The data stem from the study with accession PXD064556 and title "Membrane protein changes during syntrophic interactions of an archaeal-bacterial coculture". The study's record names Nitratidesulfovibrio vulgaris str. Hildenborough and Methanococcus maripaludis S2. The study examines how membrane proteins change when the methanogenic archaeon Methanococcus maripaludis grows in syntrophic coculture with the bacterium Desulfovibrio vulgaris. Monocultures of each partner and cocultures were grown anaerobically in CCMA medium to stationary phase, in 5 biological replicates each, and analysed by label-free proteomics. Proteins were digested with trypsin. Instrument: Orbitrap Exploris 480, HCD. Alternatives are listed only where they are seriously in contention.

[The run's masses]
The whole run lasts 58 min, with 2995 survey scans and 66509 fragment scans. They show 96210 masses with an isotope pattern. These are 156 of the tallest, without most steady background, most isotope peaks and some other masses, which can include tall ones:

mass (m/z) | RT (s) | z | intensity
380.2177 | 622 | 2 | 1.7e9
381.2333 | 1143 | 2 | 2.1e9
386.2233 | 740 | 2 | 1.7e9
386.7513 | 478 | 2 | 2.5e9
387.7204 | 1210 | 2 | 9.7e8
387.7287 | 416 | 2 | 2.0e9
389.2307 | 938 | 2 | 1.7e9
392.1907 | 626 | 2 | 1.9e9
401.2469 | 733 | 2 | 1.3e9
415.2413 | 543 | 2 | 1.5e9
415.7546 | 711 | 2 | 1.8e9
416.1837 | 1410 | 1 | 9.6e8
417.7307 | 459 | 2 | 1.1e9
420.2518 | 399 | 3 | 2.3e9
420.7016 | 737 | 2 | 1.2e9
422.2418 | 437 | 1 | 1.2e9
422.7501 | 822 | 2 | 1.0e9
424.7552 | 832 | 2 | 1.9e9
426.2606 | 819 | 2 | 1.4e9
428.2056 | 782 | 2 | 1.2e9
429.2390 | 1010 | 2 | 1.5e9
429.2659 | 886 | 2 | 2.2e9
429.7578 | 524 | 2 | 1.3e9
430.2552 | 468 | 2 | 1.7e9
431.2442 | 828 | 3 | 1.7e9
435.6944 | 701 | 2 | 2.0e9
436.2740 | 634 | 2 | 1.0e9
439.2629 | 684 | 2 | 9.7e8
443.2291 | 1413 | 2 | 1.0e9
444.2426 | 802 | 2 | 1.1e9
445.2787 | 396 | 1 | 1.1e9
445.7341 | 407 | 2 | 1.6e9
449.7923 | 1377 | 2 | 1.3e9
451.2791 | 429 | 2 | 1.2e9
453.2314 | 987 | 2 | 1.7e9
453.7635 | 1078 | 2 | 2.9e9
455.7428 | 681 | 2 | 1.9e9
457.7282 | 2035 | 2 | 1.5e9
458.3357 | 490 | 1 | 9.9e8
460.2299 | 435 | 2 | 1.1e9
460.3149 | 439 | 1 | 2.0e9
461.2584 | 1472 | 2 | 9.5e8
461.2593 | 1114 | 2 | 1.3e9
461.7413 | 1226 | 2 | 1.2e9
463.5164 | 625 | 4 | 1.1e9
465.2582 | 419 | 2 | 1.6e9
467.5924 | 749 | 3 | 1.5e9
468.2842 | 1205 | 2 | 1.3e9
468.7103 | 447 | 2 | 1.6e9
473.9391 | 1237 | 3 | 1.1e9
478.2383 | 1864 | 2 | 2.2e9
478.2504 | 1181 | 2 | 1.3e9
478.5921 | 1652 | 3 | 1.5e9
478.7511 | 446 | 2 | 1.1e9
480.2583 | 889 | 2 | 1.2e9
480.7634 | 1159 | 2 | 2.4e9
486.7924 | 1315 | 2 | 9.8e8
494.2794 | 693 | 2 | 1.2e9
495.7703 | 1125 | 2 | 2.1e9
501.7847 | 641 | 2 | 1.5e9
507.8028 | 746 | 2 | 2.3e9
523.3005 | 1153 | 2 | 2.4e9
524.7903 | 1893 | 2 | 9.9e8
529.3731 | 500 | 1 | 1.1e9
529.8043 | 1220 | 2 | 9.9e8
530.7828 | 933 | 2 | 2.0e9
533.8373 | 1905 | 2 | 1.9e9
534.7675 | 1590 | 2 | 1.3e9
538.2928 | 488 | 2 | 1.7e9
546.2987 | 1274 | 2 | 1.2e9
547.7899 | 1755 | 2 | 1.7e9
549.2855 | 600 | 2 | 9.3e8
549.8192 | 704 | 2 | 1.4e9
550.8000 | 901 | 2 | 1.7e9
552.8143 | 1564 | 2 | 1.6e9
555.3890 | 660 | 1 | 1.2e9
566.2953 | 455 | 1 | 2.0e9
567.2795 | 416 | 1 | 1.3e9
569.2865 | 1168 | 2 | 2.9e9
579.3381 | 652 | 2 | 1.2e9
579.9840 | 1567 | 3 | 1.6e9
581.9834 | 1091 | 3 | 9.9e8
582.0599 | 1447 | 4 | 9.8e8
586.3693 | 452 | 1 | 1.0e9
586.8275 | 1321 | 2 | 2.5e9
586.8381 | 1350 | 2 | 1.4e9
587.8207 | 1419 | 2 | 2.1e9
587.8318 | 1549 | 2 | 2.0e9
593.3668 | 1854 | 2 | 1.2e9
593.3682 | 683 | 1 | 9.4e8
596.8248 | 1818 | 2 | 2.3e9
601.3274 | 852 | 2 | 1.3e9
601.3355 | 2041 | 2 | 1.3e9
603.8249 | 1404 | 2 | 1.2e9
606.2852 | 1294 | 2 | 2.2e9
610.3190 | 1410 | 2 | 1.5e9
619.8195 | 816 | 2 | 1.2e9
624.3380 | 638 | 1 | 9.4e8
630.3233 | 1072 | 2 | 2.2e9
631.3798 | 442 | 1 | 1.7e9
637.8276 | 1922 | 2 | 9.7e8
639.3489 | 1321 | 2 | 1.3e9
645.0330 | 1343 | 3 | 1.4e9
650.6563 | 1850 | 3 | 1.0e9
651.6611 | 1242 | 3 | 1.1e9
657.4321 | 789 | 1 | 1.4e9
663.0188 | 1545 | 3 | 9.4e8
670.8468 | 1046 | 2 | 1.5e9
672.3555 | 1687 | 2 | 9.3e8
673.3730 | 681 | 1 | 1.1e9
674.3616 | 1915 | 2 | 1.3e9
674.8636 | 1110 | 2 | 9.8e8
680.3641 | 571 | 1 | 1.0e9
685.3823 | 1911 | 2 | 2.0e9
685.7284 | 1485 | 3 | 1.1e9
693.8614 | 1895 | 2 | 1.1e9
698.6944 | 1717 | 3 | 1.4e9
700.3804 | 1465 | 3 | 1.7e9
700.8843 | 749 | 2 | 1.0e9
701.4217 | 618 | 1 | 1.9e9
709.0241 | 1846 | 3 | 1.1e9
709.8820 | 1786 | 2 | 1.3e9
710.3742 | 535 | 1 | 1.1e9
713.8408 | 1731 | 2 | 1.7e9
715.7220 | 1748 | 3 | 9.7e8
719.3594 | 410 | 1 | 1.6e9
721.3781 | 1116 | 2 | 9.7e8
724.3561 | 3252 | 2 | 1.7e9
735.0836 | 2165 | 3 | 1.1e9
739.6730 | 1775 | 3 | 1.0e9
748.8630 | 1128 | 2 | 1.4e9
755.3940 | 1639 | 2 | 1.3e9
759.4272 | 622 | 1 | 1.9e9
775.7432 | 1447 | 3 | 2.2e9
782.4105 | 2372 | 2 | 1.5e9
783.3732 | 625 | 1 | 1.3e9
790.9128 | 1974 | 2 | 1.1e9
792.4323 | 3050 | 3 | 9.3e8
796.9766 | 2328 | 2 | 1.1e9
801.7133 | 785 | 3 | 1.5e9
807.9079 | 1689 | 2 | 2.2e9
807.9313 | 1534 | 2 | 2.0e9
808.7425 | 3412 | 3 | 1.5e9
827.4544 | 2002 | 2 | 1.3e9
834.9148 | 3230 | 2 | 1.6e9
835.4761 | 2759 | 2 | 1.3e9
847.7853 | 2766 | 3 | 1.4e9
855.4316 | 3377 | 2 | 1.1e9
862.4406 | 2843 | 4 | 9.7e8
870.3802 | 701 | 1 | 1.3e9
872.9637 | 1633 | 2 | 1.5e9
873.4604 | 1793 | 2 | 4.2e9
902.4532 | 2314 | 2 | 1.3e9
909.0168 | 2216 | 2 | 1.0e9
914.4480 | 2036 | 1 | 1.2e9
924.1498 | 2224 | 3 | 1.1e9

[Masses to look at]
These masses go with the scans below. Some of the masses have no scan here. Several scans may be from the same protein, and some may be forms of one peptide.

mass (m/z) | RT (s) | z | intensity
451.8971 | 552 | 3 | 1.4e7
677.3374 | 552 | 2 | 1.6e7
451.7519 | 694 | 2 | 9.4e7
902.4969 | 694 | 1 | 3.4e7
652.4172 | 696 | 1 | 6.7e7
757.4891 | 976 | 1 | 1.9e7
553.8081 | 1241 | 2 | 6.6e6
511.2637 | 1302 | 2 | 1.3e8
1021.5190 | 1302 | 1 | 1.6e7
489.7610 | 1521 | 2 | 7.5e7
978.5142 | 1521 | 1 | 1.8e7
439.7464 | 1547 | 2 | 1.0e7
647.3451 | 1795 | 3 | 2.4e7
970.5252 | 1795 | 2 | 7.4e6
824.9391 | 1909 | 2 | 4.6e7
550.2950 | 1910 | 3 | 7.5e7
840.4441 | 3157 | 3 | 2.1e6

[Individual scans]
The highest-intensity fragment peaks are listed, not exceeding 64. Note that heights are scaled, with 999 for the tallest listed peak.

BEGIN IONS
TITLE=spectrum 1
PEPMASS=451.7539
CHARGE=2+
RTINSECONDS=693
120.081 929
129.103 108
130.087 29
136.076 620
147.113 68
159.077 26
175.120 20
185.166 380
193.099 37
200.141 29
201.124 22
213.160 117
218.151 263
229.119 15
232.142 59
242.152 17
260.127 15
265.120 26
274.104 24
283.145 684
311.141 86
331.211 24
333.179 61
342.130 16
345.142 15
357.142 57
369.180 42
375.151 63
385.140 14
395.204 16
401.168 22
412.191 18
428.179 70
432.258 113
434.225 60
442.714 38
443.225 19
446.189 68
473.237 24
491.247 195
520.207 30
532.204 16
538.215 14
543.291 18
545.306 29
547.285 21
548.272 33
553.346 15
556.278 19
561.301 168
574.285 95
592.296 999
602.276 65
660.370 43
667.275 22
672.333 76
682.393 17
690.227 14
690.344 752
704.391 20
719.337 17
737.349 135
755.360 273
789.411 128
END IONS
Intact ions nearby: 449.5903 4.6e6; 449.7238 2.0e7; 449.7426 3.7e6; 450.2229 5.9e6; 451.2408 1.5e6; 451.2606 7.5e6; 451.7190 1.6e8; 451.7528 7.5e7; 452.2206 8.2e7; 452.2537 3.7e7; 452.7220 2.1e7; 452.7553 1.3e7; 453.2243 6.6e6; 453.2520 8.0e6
Peak labels:
175.12	y1
232.14	y2
331.21	y3
432.26	y4
561.30	y5
690.34	y6
789.41	y7
213.16	b2
543.29	y5-H2O
672.33	y6-H2O
185.17	a2
Shortlist:
1. LVEETVGR | 0.99
Looks chimeric with: FYTGTDAK, charge 2, m/z 451.72; its peaks: y1 147.11, y2 218.15, b2 311.14, y3 333.18, b3 412.19, y4 434.23, y5 491.25, y6 592.30, y7 755.36

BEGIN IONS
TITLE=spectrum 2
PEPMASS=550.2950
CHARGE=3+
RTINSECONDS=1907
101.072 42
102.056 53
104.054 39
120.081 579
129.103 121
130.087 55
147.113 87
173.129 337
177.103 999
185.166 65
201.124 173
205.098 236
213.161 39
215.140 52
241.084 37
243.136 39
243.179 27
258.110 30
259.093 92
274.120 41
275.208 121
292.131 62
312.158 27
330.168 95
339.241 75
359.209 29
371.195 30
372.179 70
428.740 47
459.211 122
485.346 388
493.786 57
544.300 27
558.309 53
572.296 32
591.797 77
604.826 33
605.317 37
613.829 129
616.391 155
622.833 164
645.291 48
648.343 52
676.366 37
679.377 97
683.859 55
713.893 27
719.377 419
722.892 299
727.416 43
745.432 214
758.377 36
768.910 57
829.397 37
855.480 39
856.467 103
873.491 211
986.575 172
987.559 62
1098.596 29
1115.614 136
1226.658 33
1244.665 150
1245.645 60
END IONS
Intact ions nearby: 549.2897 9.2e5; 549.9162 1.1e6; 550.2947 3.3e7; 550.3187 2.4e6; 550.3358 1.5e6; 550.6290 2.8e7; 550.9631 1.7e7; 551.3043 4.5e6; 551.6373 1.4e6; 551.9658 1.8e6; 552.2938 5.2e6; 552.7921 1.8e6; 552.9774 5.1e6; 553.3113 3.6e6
Peak labels:
147.11	y1
275.21	y2
485.35	y4
243.18	y4^2+
616.39	y5
745.43	y6
873.49	y7
986.58	y8
493.79	y8^2+
1115.61	y9
558.31	y9^2+
1244.67	y10
622.83	y10^2+
679.38	y11^2+
722.89	y12^2+
205.10	b2
292.13	b3
129.10	y1-H2O
130.09	y1-NH3
727.42	y6-H2O
855.48	y7-H2O
856.47	y7-NH3
428.74	y7-NH3^2+
1098.60	y9-NH3
1226.66	y10-H2O
613.83	y10-H2O^2+
713.89	y12-H2O^2+
274.12	b3-H2O
645.29	b6-H2O
758.38	b7-H2O
177.10	a2
173.13	int(SL-CO)
201.12	int(SL)
215.14	int(LE-CO)
241.08	int(EE-H2O)
243.14	int(LE)
258.11	int(QE)
259.09	int(EE)
312.16	int(SLE-H2O)
330.17	int(SLE)
339.24	int(PIK)
371.20	int(ELQ)
372.18	int(LEE)
459.21	int(SLEE)
101.07	immonium Q
102.06	immonium E
104.05	immonium M
120.08	immonium F
Shortlist:
1. GFSLEELQEMPIKK | 0.99

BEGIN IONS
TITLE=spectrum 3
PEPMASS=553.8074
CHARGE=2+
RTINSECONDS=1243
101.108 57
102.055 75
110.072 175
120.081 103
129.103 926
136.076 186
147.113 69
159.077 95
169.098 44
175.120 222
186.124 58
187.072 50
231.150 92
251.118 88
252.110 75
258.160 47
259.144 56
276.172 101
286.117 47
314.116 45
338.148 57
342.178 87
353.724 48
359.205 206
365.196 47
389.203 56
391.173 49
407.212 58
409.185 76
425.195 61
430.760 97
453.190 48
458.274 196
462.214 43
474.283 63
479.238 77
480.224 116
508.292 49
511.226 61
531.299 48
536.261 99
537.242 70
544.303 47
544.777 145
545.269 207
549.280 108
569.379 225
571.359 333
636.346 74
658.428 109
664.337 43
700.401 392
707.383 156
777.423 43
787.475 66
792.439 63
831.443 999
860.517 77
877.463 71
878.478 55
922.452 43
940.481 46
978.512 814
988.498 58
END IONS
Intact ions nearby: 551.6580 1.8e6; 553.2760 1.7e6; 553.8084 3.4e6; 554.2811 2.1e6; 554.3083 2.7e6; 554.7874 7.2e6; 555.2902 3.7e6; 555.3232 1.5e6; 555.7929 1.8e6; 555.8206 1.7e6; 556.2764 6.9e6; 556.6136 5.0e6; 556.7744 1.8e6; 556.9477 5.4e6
Peak labels:
175.12	y1
359.21	y3
458.27	y4
571.36	y5
700.40	y6
831.44	y7
978.51	y8
276.17	b2
407.21	b3
536.26	b4
342.18	y3-NH3
258.16	b2-H2O
259.14	b2-NH3
389.20	b3-H2O
101.11	a1
102.06	immonium E
120.08	immonium F
Shortlist:
1. KFMEIVPSR | 0.99

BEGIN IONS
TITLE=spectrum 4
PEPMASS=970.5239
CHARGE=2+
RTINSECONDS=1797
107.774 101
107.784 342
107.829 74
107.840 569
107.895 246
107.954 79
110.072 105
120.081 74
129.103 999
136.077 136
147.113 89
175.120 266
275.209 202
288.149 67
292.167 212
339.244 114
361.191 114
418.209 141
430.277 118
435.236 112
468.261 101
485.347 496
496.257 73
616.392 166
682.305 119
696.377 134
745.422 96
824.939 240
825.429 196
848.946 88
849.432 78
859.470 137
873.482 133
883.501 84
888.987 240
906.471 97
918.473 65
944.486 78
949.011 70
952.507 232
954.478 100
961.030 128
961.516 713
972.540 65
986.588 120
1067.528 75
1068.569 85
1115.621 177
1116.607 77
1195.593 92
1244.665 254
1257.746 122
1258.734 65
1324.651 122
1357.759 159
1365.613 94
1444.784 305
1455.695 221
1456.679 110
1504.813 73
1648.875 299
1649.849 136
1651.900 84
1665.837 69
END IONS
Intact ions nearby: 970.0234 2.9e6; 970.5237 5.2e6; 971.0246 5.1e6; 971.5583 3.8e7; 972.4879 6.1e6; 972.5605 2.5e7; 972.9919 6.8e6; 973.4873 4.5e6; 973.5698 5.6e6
Compared with scan 2, the neutral mass is about 291.17 Da heavier. Recurring here: scan 2's y2, y4, y5, y6, y7, y8, y9 and y10. Moved by the same mass: that scan's b2 to 496.26 (b4 here).
Peak labels:
147.11	y1
275.21	y2
485.35	y4
616.39	y5
745.42	y6
873.48	y7
986.59	y8
1115.62	y9
1244.67	y10
1357.76	y11
1444.78	y12
1648.88	y14
824.94	y14^2+
888.99	y15^2+
292.17	b2
496.26	b4
696.38	b6
825.43	b7
954.48	b8
1195.59	b10
1324.65	b11
1455.70	b12
1665.84	b14
129.10	y1-H2O
468.26	a4
961.52	precursor-H2O^2+
339.24	int(PIK)
120.08	immonium F
136.08	immonium Y
Shortlist:
1. YKGFSLEELQEMPIKK | 0.99

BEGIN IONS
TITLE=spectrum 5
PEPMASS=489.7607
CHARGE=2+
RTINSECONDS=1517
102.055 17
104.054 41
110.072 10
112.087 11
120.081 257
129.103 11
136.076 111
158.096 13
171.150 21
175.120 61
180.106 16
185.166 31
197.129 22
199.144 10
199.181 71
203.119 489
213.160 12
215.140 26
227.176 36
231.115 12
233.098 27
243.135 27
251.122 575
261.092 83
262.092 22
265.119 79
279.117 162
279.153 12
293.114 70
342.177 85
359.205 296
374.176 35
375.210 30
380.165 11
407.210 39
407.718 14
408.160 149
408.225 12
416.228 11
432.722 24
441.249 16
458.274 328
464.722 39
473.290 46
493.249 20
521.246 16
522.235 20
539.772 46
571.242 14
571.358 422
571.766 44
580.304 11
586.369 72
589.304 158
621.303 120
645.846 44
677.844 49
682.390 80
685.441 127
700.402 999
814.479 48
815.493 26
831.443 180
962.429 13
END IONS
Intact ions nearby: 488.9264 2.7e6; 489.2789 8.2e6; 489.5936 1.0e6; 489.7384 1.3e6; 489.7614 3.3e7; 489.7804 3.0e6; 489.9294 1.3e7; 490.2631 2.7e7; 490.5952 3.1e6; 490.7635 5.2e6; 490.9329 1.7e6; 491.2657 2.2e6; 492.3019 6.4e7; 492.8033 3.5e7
Against scan 3, the neutral mass is about 128.09 Da lighter. Shared peaks include that scan's y1, y3, y4, y5, y6 and y7. Shifted by that mass: that scan's b3 to 279.12 (b2 here), b4 to 408.16 (b3 here).
Peak labels:
175.12	y1
359.21	y3
458.27	y4
571.36	y5
700.40	y6
831.44	y7
416.23	y7^2+
279.12	b2
408.16	b3
521.25	b4
342.18	y3-NH3
441.25	y4-NH3
682.39	y6-H2O
251.12	a2
380.17	a3
493.25	a4
185.17	int(IV-CO)
197.13	int(VP)
213.16	int(IV)
215.14	int(EI-CO)
233.10	int(ME-CO)
243.14	int(EI)
261.09	int(ME)
374.18	int(MEI)
102.06	immonium E
104.05	immonium M
112.09	immonium R-NH3
120.08	immonium F
Shortlist:
1. FMEIVPSR | 0.99

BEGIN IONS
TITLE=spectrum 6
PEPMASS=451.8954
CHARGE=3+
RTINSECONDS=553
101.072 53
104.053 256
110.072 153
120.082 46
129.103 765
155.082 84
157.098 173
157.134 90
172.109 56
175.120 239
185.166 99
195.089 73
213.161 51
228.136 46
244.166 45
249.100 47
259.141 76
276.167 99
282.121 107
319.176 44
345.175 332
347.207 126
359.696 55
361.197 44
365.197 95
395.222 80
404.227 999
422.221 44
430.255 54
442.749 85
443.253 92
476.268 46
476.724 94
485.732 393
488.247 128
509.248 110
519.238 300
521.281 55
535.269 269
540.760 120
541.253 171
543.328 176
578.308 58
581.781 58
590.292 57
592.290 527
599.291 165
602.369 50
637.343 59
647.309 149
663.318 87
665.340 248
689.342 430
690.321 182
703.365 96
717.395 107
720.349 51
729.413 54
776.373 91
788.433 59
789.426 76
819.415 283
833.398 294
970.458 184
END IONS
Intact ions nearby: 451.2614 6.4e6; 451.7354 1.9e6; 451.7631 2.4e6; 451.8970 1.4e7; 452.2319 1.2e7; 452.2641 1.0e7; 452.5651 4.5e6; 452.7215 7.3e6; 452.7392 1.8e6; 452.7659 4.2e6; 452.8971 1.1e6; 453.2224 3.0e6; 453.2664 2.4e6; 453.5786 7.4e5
Peak labels:
175.12	y1
276.17	y2
347.21	y3
404.23	y4
535.27	y5
592.29	y6
689.34	y7
345.18	y7^2+
776.37	y8
833.40	y9
970.46	y10
485.73	y10^2+
599.29	y12^2+
157.10	b2
521.28	b5
578.31	b6
665.34	b7
819.42	b9
259.14	y2-NH3
476.72	y10-H2O^2+
540.76	y11-H2O^2+
541.25	y11-NH3^2+
129.10	a2
637.34	a7
155.08	int(PG)
195.09	int(HG)
228.14	int(VQ)
282.12	int(HGS)
365.20	int(VQH)
101.07	immonium Q
104.05	immonium M
110.07	immonium H
Shortlist:
1. GVVQHGSPGMGATR | 0.99

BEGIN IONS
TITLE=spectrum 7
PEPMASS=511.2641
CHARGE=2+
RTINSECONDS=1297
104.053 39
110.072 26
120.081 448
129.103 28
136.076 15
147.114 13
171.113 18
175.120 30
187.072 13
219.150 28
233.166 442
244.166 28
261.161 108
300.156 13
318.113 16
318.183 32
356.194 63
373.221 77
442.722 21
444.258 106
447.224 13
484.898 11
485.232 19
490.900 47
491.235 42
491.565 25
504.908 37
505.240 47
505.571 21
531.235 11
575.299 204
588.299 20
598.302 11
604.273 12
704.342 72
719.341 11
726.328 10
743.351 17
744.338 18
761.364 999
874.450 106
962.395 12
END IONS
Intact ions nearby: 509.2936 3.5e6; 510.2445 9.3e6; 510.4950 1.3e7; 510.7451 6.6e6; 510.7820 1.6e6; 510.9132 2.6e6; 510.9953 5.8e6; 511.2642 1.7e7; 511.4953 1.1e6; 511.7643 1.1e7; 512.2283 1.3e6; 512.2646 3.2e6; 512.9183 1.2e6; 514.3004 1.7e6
Peak labels:
175.12	y1
373.22	y3
444.26	y4
575.30	y5
704.34	y6
761.36	y7
874.45	y8
261.16	b2
318.18	b3
447.22	b4
356.19	y3-NH3
743.35	y7-H2O
744.34	y7-NH3
233.17	a2
171.11	int(LG)
187.07	int(GE)
300.16	int(LGE)
318.11	int(GEM)
104.05	immonium M
120.08	immonium F
Shortlist:
1. FLGEMAPTR | 0.99

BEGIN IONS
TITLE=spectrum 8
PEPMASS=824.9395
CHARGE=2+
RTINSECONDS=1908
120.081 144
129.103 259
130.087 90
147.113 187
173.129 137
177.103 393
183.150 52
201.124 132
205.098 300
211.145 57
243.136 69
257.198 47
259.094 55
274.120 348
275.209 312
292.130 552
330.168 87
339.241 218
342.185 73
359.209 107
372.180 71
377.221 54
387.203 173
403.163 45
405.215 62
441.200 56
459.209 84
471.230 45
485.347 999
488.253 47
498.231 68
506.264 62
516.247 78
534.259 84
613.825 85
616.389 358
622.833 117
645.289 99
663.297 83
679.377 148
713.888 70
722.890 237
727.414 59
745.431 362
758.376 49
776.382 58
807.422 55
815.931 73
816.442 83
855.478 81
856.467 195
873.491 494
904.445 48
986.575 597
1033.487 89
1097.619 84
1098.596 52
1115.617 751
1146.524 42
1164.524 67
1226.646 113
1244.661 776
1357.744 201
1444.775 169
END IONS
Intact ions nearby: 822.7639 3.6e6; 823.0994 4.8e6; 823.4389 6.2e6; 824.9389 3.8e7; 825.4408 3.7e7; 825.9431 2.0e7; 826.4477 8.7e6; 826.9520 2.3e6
The same neutral mass as scan 2, in a different charge state and at about the same time. The peaks in common include scan 2's y6, y7, y8, y9, y10, y10^2+, y11^2+ and y12^2+.
Peak labels:
147.11	y1
275.21	y2
485.35	y4
616.39	y5
745.43	y6
873.49	y7
986.58	y8
1115.62	y9
1244.66	y10
622.83	y10^2+
1357.74	y11
679.38	y11^2+
1444.78	y12
722.89	y12^2+
205.10	b2
292.13	b3
405.22	b4
534.26	b5
663.30	b6
776.38	b7
904.45	b8
1033.49	b9
1164.52	b10
129.10	y1-H2O
130.09	y1-NH3
257.20	y2-H2O
727.41	y6-H2O
855.48	y7-H2O
856.47	y7-NH3
1098.60	y9-NH3
1226.65	y10-H2O
613.83	y10-H2O^2+
713.89	y12-H2O^2+
274.12	b3-H2O
387.20	b4-H2O
516.25	b5-H2O
645.29	b6-H2O
758.38	b7-H2O
1146.52	b10-H2O
177.10	a2
377.22	a4
506.26	a5
815.93	precursor-H2O^2+
173.13	int(SL-CO)
183.15	int(PI-CO)
201.12	int(SL)
211.15	int(PI)
243.14	int(LE)
259.09	int(EE)
330.17	int(SLE)
339.24	int(PIK)
342.19	int(MPI)
372.18	int(LEE)
459.21	int(SLEE)
471.23	int(EMPI)
120.08	immonium F
Shortlist:
1. GFSLEELQEMPIKK | 0.99

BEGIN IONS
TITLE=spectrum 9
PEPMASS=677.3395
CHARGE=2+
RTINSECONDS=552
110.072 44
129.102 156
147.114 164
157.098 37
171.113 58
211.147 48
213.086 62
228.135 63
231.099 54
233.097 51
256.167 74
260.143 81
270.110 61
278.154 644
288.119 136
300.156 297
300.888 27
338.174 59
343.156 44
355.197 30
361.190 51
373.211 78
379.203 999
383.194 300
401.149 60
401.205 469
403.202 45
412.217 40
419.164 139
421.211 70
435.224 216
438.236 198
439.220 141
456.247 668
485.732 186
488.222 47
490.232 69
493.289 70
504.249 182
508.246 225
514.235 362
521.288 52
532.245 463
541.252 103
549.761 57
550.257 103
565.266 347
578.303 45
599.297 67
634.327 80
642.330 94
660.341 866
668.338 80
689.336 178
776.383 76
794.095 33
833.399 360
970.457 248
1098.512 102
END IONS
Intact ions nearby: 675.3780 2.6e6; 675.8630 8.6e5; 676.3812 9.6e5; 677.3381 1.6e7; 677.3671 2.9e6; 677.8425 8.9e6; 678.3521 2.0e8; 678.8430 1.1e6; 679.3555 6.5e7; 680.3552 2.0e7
The same neutral mass as scan 6, at another charge and at about the same time. Recurring here: scan 6's b5, b6, y7, y8, y9, y10, y10^2+ and y12^2+.
Peak labels:
689.34	y7
776.38	y8
833.40	y9
970.46	y10
485.73	y10^2+
1098.51	y11
549.76	y11^2+
599.30	y12^2+
157.10	b2
256.17	b3
521.29	b5
578.30	b6
504.25	b11^2+
541.25	y11-NH3^2+
401.21	b9-H2O^2+
129.10	a2
493.29	a5
668.34	precursor-H2O^2+
110.07	immonium H
Shortlist:
1. GVVQHGSPGMGATR | 0.99

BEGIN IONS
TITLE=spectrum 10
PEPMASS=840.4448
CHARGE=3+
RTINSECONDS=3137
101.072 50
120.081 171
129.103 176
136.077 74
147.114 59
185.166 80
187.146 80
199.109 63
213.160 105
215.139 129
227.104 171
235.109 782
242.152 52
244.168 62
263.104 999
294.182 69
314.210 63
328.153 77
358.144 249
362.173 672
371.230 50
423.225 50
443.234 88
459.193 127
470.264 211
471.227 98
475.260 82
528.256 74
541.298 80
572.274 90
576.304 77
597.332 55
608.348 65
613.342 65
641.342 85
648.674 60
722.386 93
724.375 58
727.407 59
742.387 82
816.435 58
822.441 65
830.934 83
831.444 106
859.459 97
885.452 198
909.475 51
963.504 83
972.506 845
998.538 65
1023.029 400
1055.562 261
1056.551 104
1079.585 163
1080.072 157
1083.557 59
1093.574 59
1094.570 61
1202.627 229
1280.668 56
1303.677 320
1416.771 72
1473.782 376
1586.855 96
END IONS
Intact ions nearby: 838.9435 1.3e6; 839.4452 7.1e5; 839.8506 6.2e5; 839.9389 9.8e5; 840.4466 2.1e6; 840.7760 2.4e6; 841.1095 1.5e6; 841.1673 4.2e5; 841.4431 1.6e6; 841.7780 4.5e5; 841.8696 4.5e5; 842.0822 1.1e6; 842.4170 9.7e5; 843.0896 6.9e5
Peak labels:
147.11	y1
294.18	y2
423.23	y3
608.35	y5
722.39	y6
885.45	y7
443.23	y7^2+
998.54	y8
1055.56	y9
1202.63	y10
1303.68	y11
1416.77	y12
1473.78	y13
1586.86	y14
859.46	y15^2+
972.51	y17^2+
1023.03	y18^2+
1079.59	y19^2+
263.10	b2
362.17	b3
475.26	b4
576.30	b5
129.10	y1-H2O
963.50	y17-H2O^2+
235.11	a2
185.17	int(VI-CO)
187.15	int(IT-CO)
199.11	int(TP)
213.16	int(VI)
215.14	int(IT)
227.10	int(PE)
314.21	int(VIT)
328.15	int(TPE)
358.14	int(PEM)
459.19	int(TPEM)
471.23	int(PEMI)
528.26	int(PEMIG)
120.08	immonium F
136.08	immonium Y
Shortlist:
1. DFVITPEMIGLTFGIYNGKEFK | 0.99

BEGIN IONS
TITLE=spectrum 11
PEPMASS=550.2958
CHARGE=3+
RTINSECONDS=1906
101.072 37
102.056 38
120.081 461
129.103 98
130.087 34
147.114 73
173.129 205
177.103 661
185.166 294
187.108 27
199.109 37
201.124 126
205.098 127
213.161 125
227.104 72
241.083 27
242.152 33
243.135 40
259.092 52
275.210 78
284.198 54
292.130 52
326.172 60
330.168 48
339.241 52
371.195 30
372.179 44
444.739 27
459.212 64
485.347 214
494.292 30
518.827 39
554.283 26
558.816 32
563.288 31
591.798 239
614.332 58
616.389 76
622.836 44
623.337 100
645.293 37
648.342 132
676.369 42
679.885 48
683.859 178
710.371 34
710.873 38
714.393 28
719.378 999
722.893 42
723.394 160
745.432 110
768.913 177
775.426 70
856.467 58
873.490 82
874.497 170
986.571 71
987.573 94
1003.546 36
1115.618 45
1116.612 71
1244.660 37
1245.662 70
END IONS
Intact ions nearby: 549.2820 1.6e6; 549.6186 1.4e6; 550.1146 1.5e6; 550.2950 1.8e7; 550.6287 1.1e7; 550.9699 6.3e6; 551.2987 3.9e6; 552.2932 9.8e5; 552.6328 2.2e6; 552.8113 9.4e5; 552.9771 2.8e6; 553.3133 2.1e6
Same neutral mass as scan 8, at another charge and at about the same time. The peaks in common include scan 8's y5, y6, y7, y8, y9, y10, y10^2+ and y12^2+.
Peak labels:
147.11	y1
275.21	y2
485.35	y4
616.39	y5
745.43	y6
873.49	y7
986.57	y8
1115.62	y9
1244.66	y10
622.84	y10^2+
722.89	y12^2+
205.10	b2
292.13	b3
129.10	y1-H2O
130.09	y1-NH3
856.47	y7-NH3
645.29	b6-H2O
177.10	a2
330.17	int(SLE)
339.24	int(PIK)
371.20	int(ELQ)
372.18	int(LEE)
459.21	int(SLEE)
101.07	immonium Q
102.06	immonium E
120.08	immonium F
Shortlist:
1. GFSLEELQEMPIKK | 0.99

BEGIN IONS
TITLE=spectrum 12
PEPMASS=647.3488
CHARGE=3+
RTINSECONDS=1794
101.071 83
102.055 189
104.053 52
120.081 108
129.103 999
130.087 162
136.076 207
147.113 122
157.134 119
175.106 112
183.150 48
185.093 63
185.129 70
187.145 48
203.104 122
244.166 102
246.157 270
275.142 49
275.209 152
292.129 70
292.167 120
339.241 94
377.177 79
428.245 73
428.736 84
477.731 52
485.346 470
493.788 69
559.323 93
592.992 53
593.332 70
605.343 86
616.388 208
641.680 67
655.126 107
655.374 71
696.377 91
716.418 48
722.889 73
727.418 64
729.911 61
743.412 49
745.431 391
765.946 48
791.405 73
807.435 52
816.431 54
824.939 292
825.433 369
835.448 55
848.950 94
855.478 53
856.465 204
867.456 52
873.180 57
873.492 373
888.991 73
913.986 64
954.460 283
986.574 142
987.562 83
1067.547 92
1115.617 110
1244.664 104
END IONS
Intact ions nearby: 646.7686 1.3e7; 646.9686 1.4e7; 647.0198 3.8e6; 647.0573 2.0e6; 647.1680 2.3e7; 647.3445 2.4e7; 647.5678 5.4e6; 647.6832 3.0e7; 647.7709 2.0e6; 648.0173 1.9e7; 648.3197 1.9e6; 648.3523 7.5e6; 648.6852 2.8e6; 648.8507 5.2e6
Same neutral mass as scan 4, in a different charge state and at about the same time. The peaks in common include that scan's y5, y6, y7, y8, y9, y10, y14^2+ and y15^2+.
Peak labels:
147.11	y1
275.21	y2
485.35	y4
616.39	y5
745.43	y6
873.49	y7
986.57	y8
493.79	y8^2+
1115.62	y9
1244.66	y10
722.89	y12^2+
824.94	y14^2+
888.99	y15^2+
592.99	y15^3+
292.17	b2
696.38	b6
954.46	b8
477.73	b8^2+
1067.55	b9
129.10	y1-H2O
130.09	y1-NH3
727.42	y6-H2O
855.48	y7-H2O
856.47	y7-NH3
428.25	y7-H2O^2+
428.74	y7-NH3^2+
816.43	y14-NH3^2+
275.14	b2-NH3
292.13	int(GFS)
339.24	int(PIK)
101.07	immonium Q
102.06	immonium E
104.05	immonium M
120.08	immonium F
136.08	immonium Y
593.33	y15^3+ M+1
Shortlist:
1. YKGFSLEELQEMPIKK | 0.99

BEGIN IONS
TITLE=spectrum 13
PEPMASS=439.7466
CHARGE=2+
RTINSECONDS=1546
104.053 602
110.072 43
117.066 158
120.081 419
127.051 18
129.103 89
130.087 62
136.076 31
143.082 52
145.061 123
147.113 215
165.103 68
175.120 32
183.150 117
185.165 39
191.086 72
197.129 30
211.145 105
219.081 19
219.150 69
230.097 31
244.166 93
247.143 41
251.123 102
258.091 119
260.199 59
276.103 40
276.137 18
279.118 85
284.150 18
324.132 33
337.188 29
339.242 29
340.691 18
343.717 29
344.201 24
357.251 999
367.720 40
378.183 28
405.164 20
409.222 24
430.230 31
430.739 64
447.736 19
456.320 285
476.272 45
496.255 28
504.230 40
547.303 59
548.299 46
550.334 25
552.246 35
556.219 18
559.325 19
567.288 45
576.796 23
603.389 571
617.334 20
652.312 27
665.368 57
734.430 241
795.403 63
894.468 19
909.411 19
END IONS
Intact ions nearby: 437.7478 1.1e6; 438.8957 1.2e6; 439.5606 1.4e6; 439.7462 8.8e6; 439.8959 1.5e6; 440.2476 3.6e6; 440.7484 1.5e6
Peak labels:
147.11	y1
260.20	y2
357.25	y3
456.32	y4
603.39	y5
734.43	y6
367.72	y6^2+
145.06	b2
276.10	b3
129.10	y1-H2O
130.09	y1-NH3
339.24	y3-H2O
127.05	b2-H2O
258.09	b3-H2O
405.16	b4-H2O
504.23	b5-H2O
117.07	a2
430.74	precursor-H2O^2+
183.15	int(PI-CO)
191.09	int(SM-CO)
197.13	int(VP)
211.15	int(PI)
219.08	int(SM)
219.15	int(FV-CO)
247.14	int(FV)
251.12	int(MF-CO)
279.12	int(MF)
344.20	int(FVP)
378.18	int(MFV)
104.05	immonium M
120.08	immonium F
Shortlist:
1. GSMFVPIK | 0.99
Looks chimeric with: FQFVDIHGEPK, charge 3, m/z 439.56; its peaks: y2 244.17, b2 276.14, y4 430.23, y5 567.29, y7 795.40, y8 894.47

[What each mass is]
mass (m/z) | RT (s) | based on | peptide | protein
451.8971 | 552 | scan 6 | GVVQHGSPGMGATR | rps19
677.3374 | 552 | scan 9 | GVVQHGSPGMGATR | rps19
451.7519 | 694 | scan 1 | LVEETVGR | rps19
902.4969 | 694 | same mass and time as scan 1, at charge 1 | LVEETVGR | rps19
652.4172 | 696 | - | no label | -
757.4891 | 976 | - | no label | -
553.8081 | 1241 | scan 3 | KFMEIVPSR | rps19
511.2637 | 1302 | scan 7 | FLGEMAPTR | rps19
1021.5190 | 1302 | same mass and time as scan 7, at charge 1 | FLGEMAPTR | rps19
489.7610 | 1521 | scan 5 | FMEIVPSR | rps19
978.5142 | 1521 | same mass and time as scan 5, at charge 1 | FMEIVPSR | rps19
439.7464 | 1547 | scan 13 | GSMFVPIK | rps19
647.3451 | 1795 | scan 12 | YKGFSLEELQEMPIKK | rps19
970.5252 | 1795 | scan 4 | YKGFSLEELQEMPIKK | rps19
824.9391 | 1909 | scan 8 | GFSLEELQEMPIKK | rps19
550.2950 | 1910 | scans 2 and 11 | GFSLEELQEMPIKK | rps19
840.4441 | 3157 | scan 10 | DFVITPEMIGLTFGIYNGKEFK | rps19

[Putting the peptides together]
- Scans 1, 2, 3, 4, 5, 6, 7, 8, 9, 10, 11, 12 and 13: 9 peptides of Small ribosomal subunit protein uS19 (rps19, Q6LX07, Methanococcus maripaludis). These scans cover residues 33-56, 98-119 and 123-161 of its 161 residues.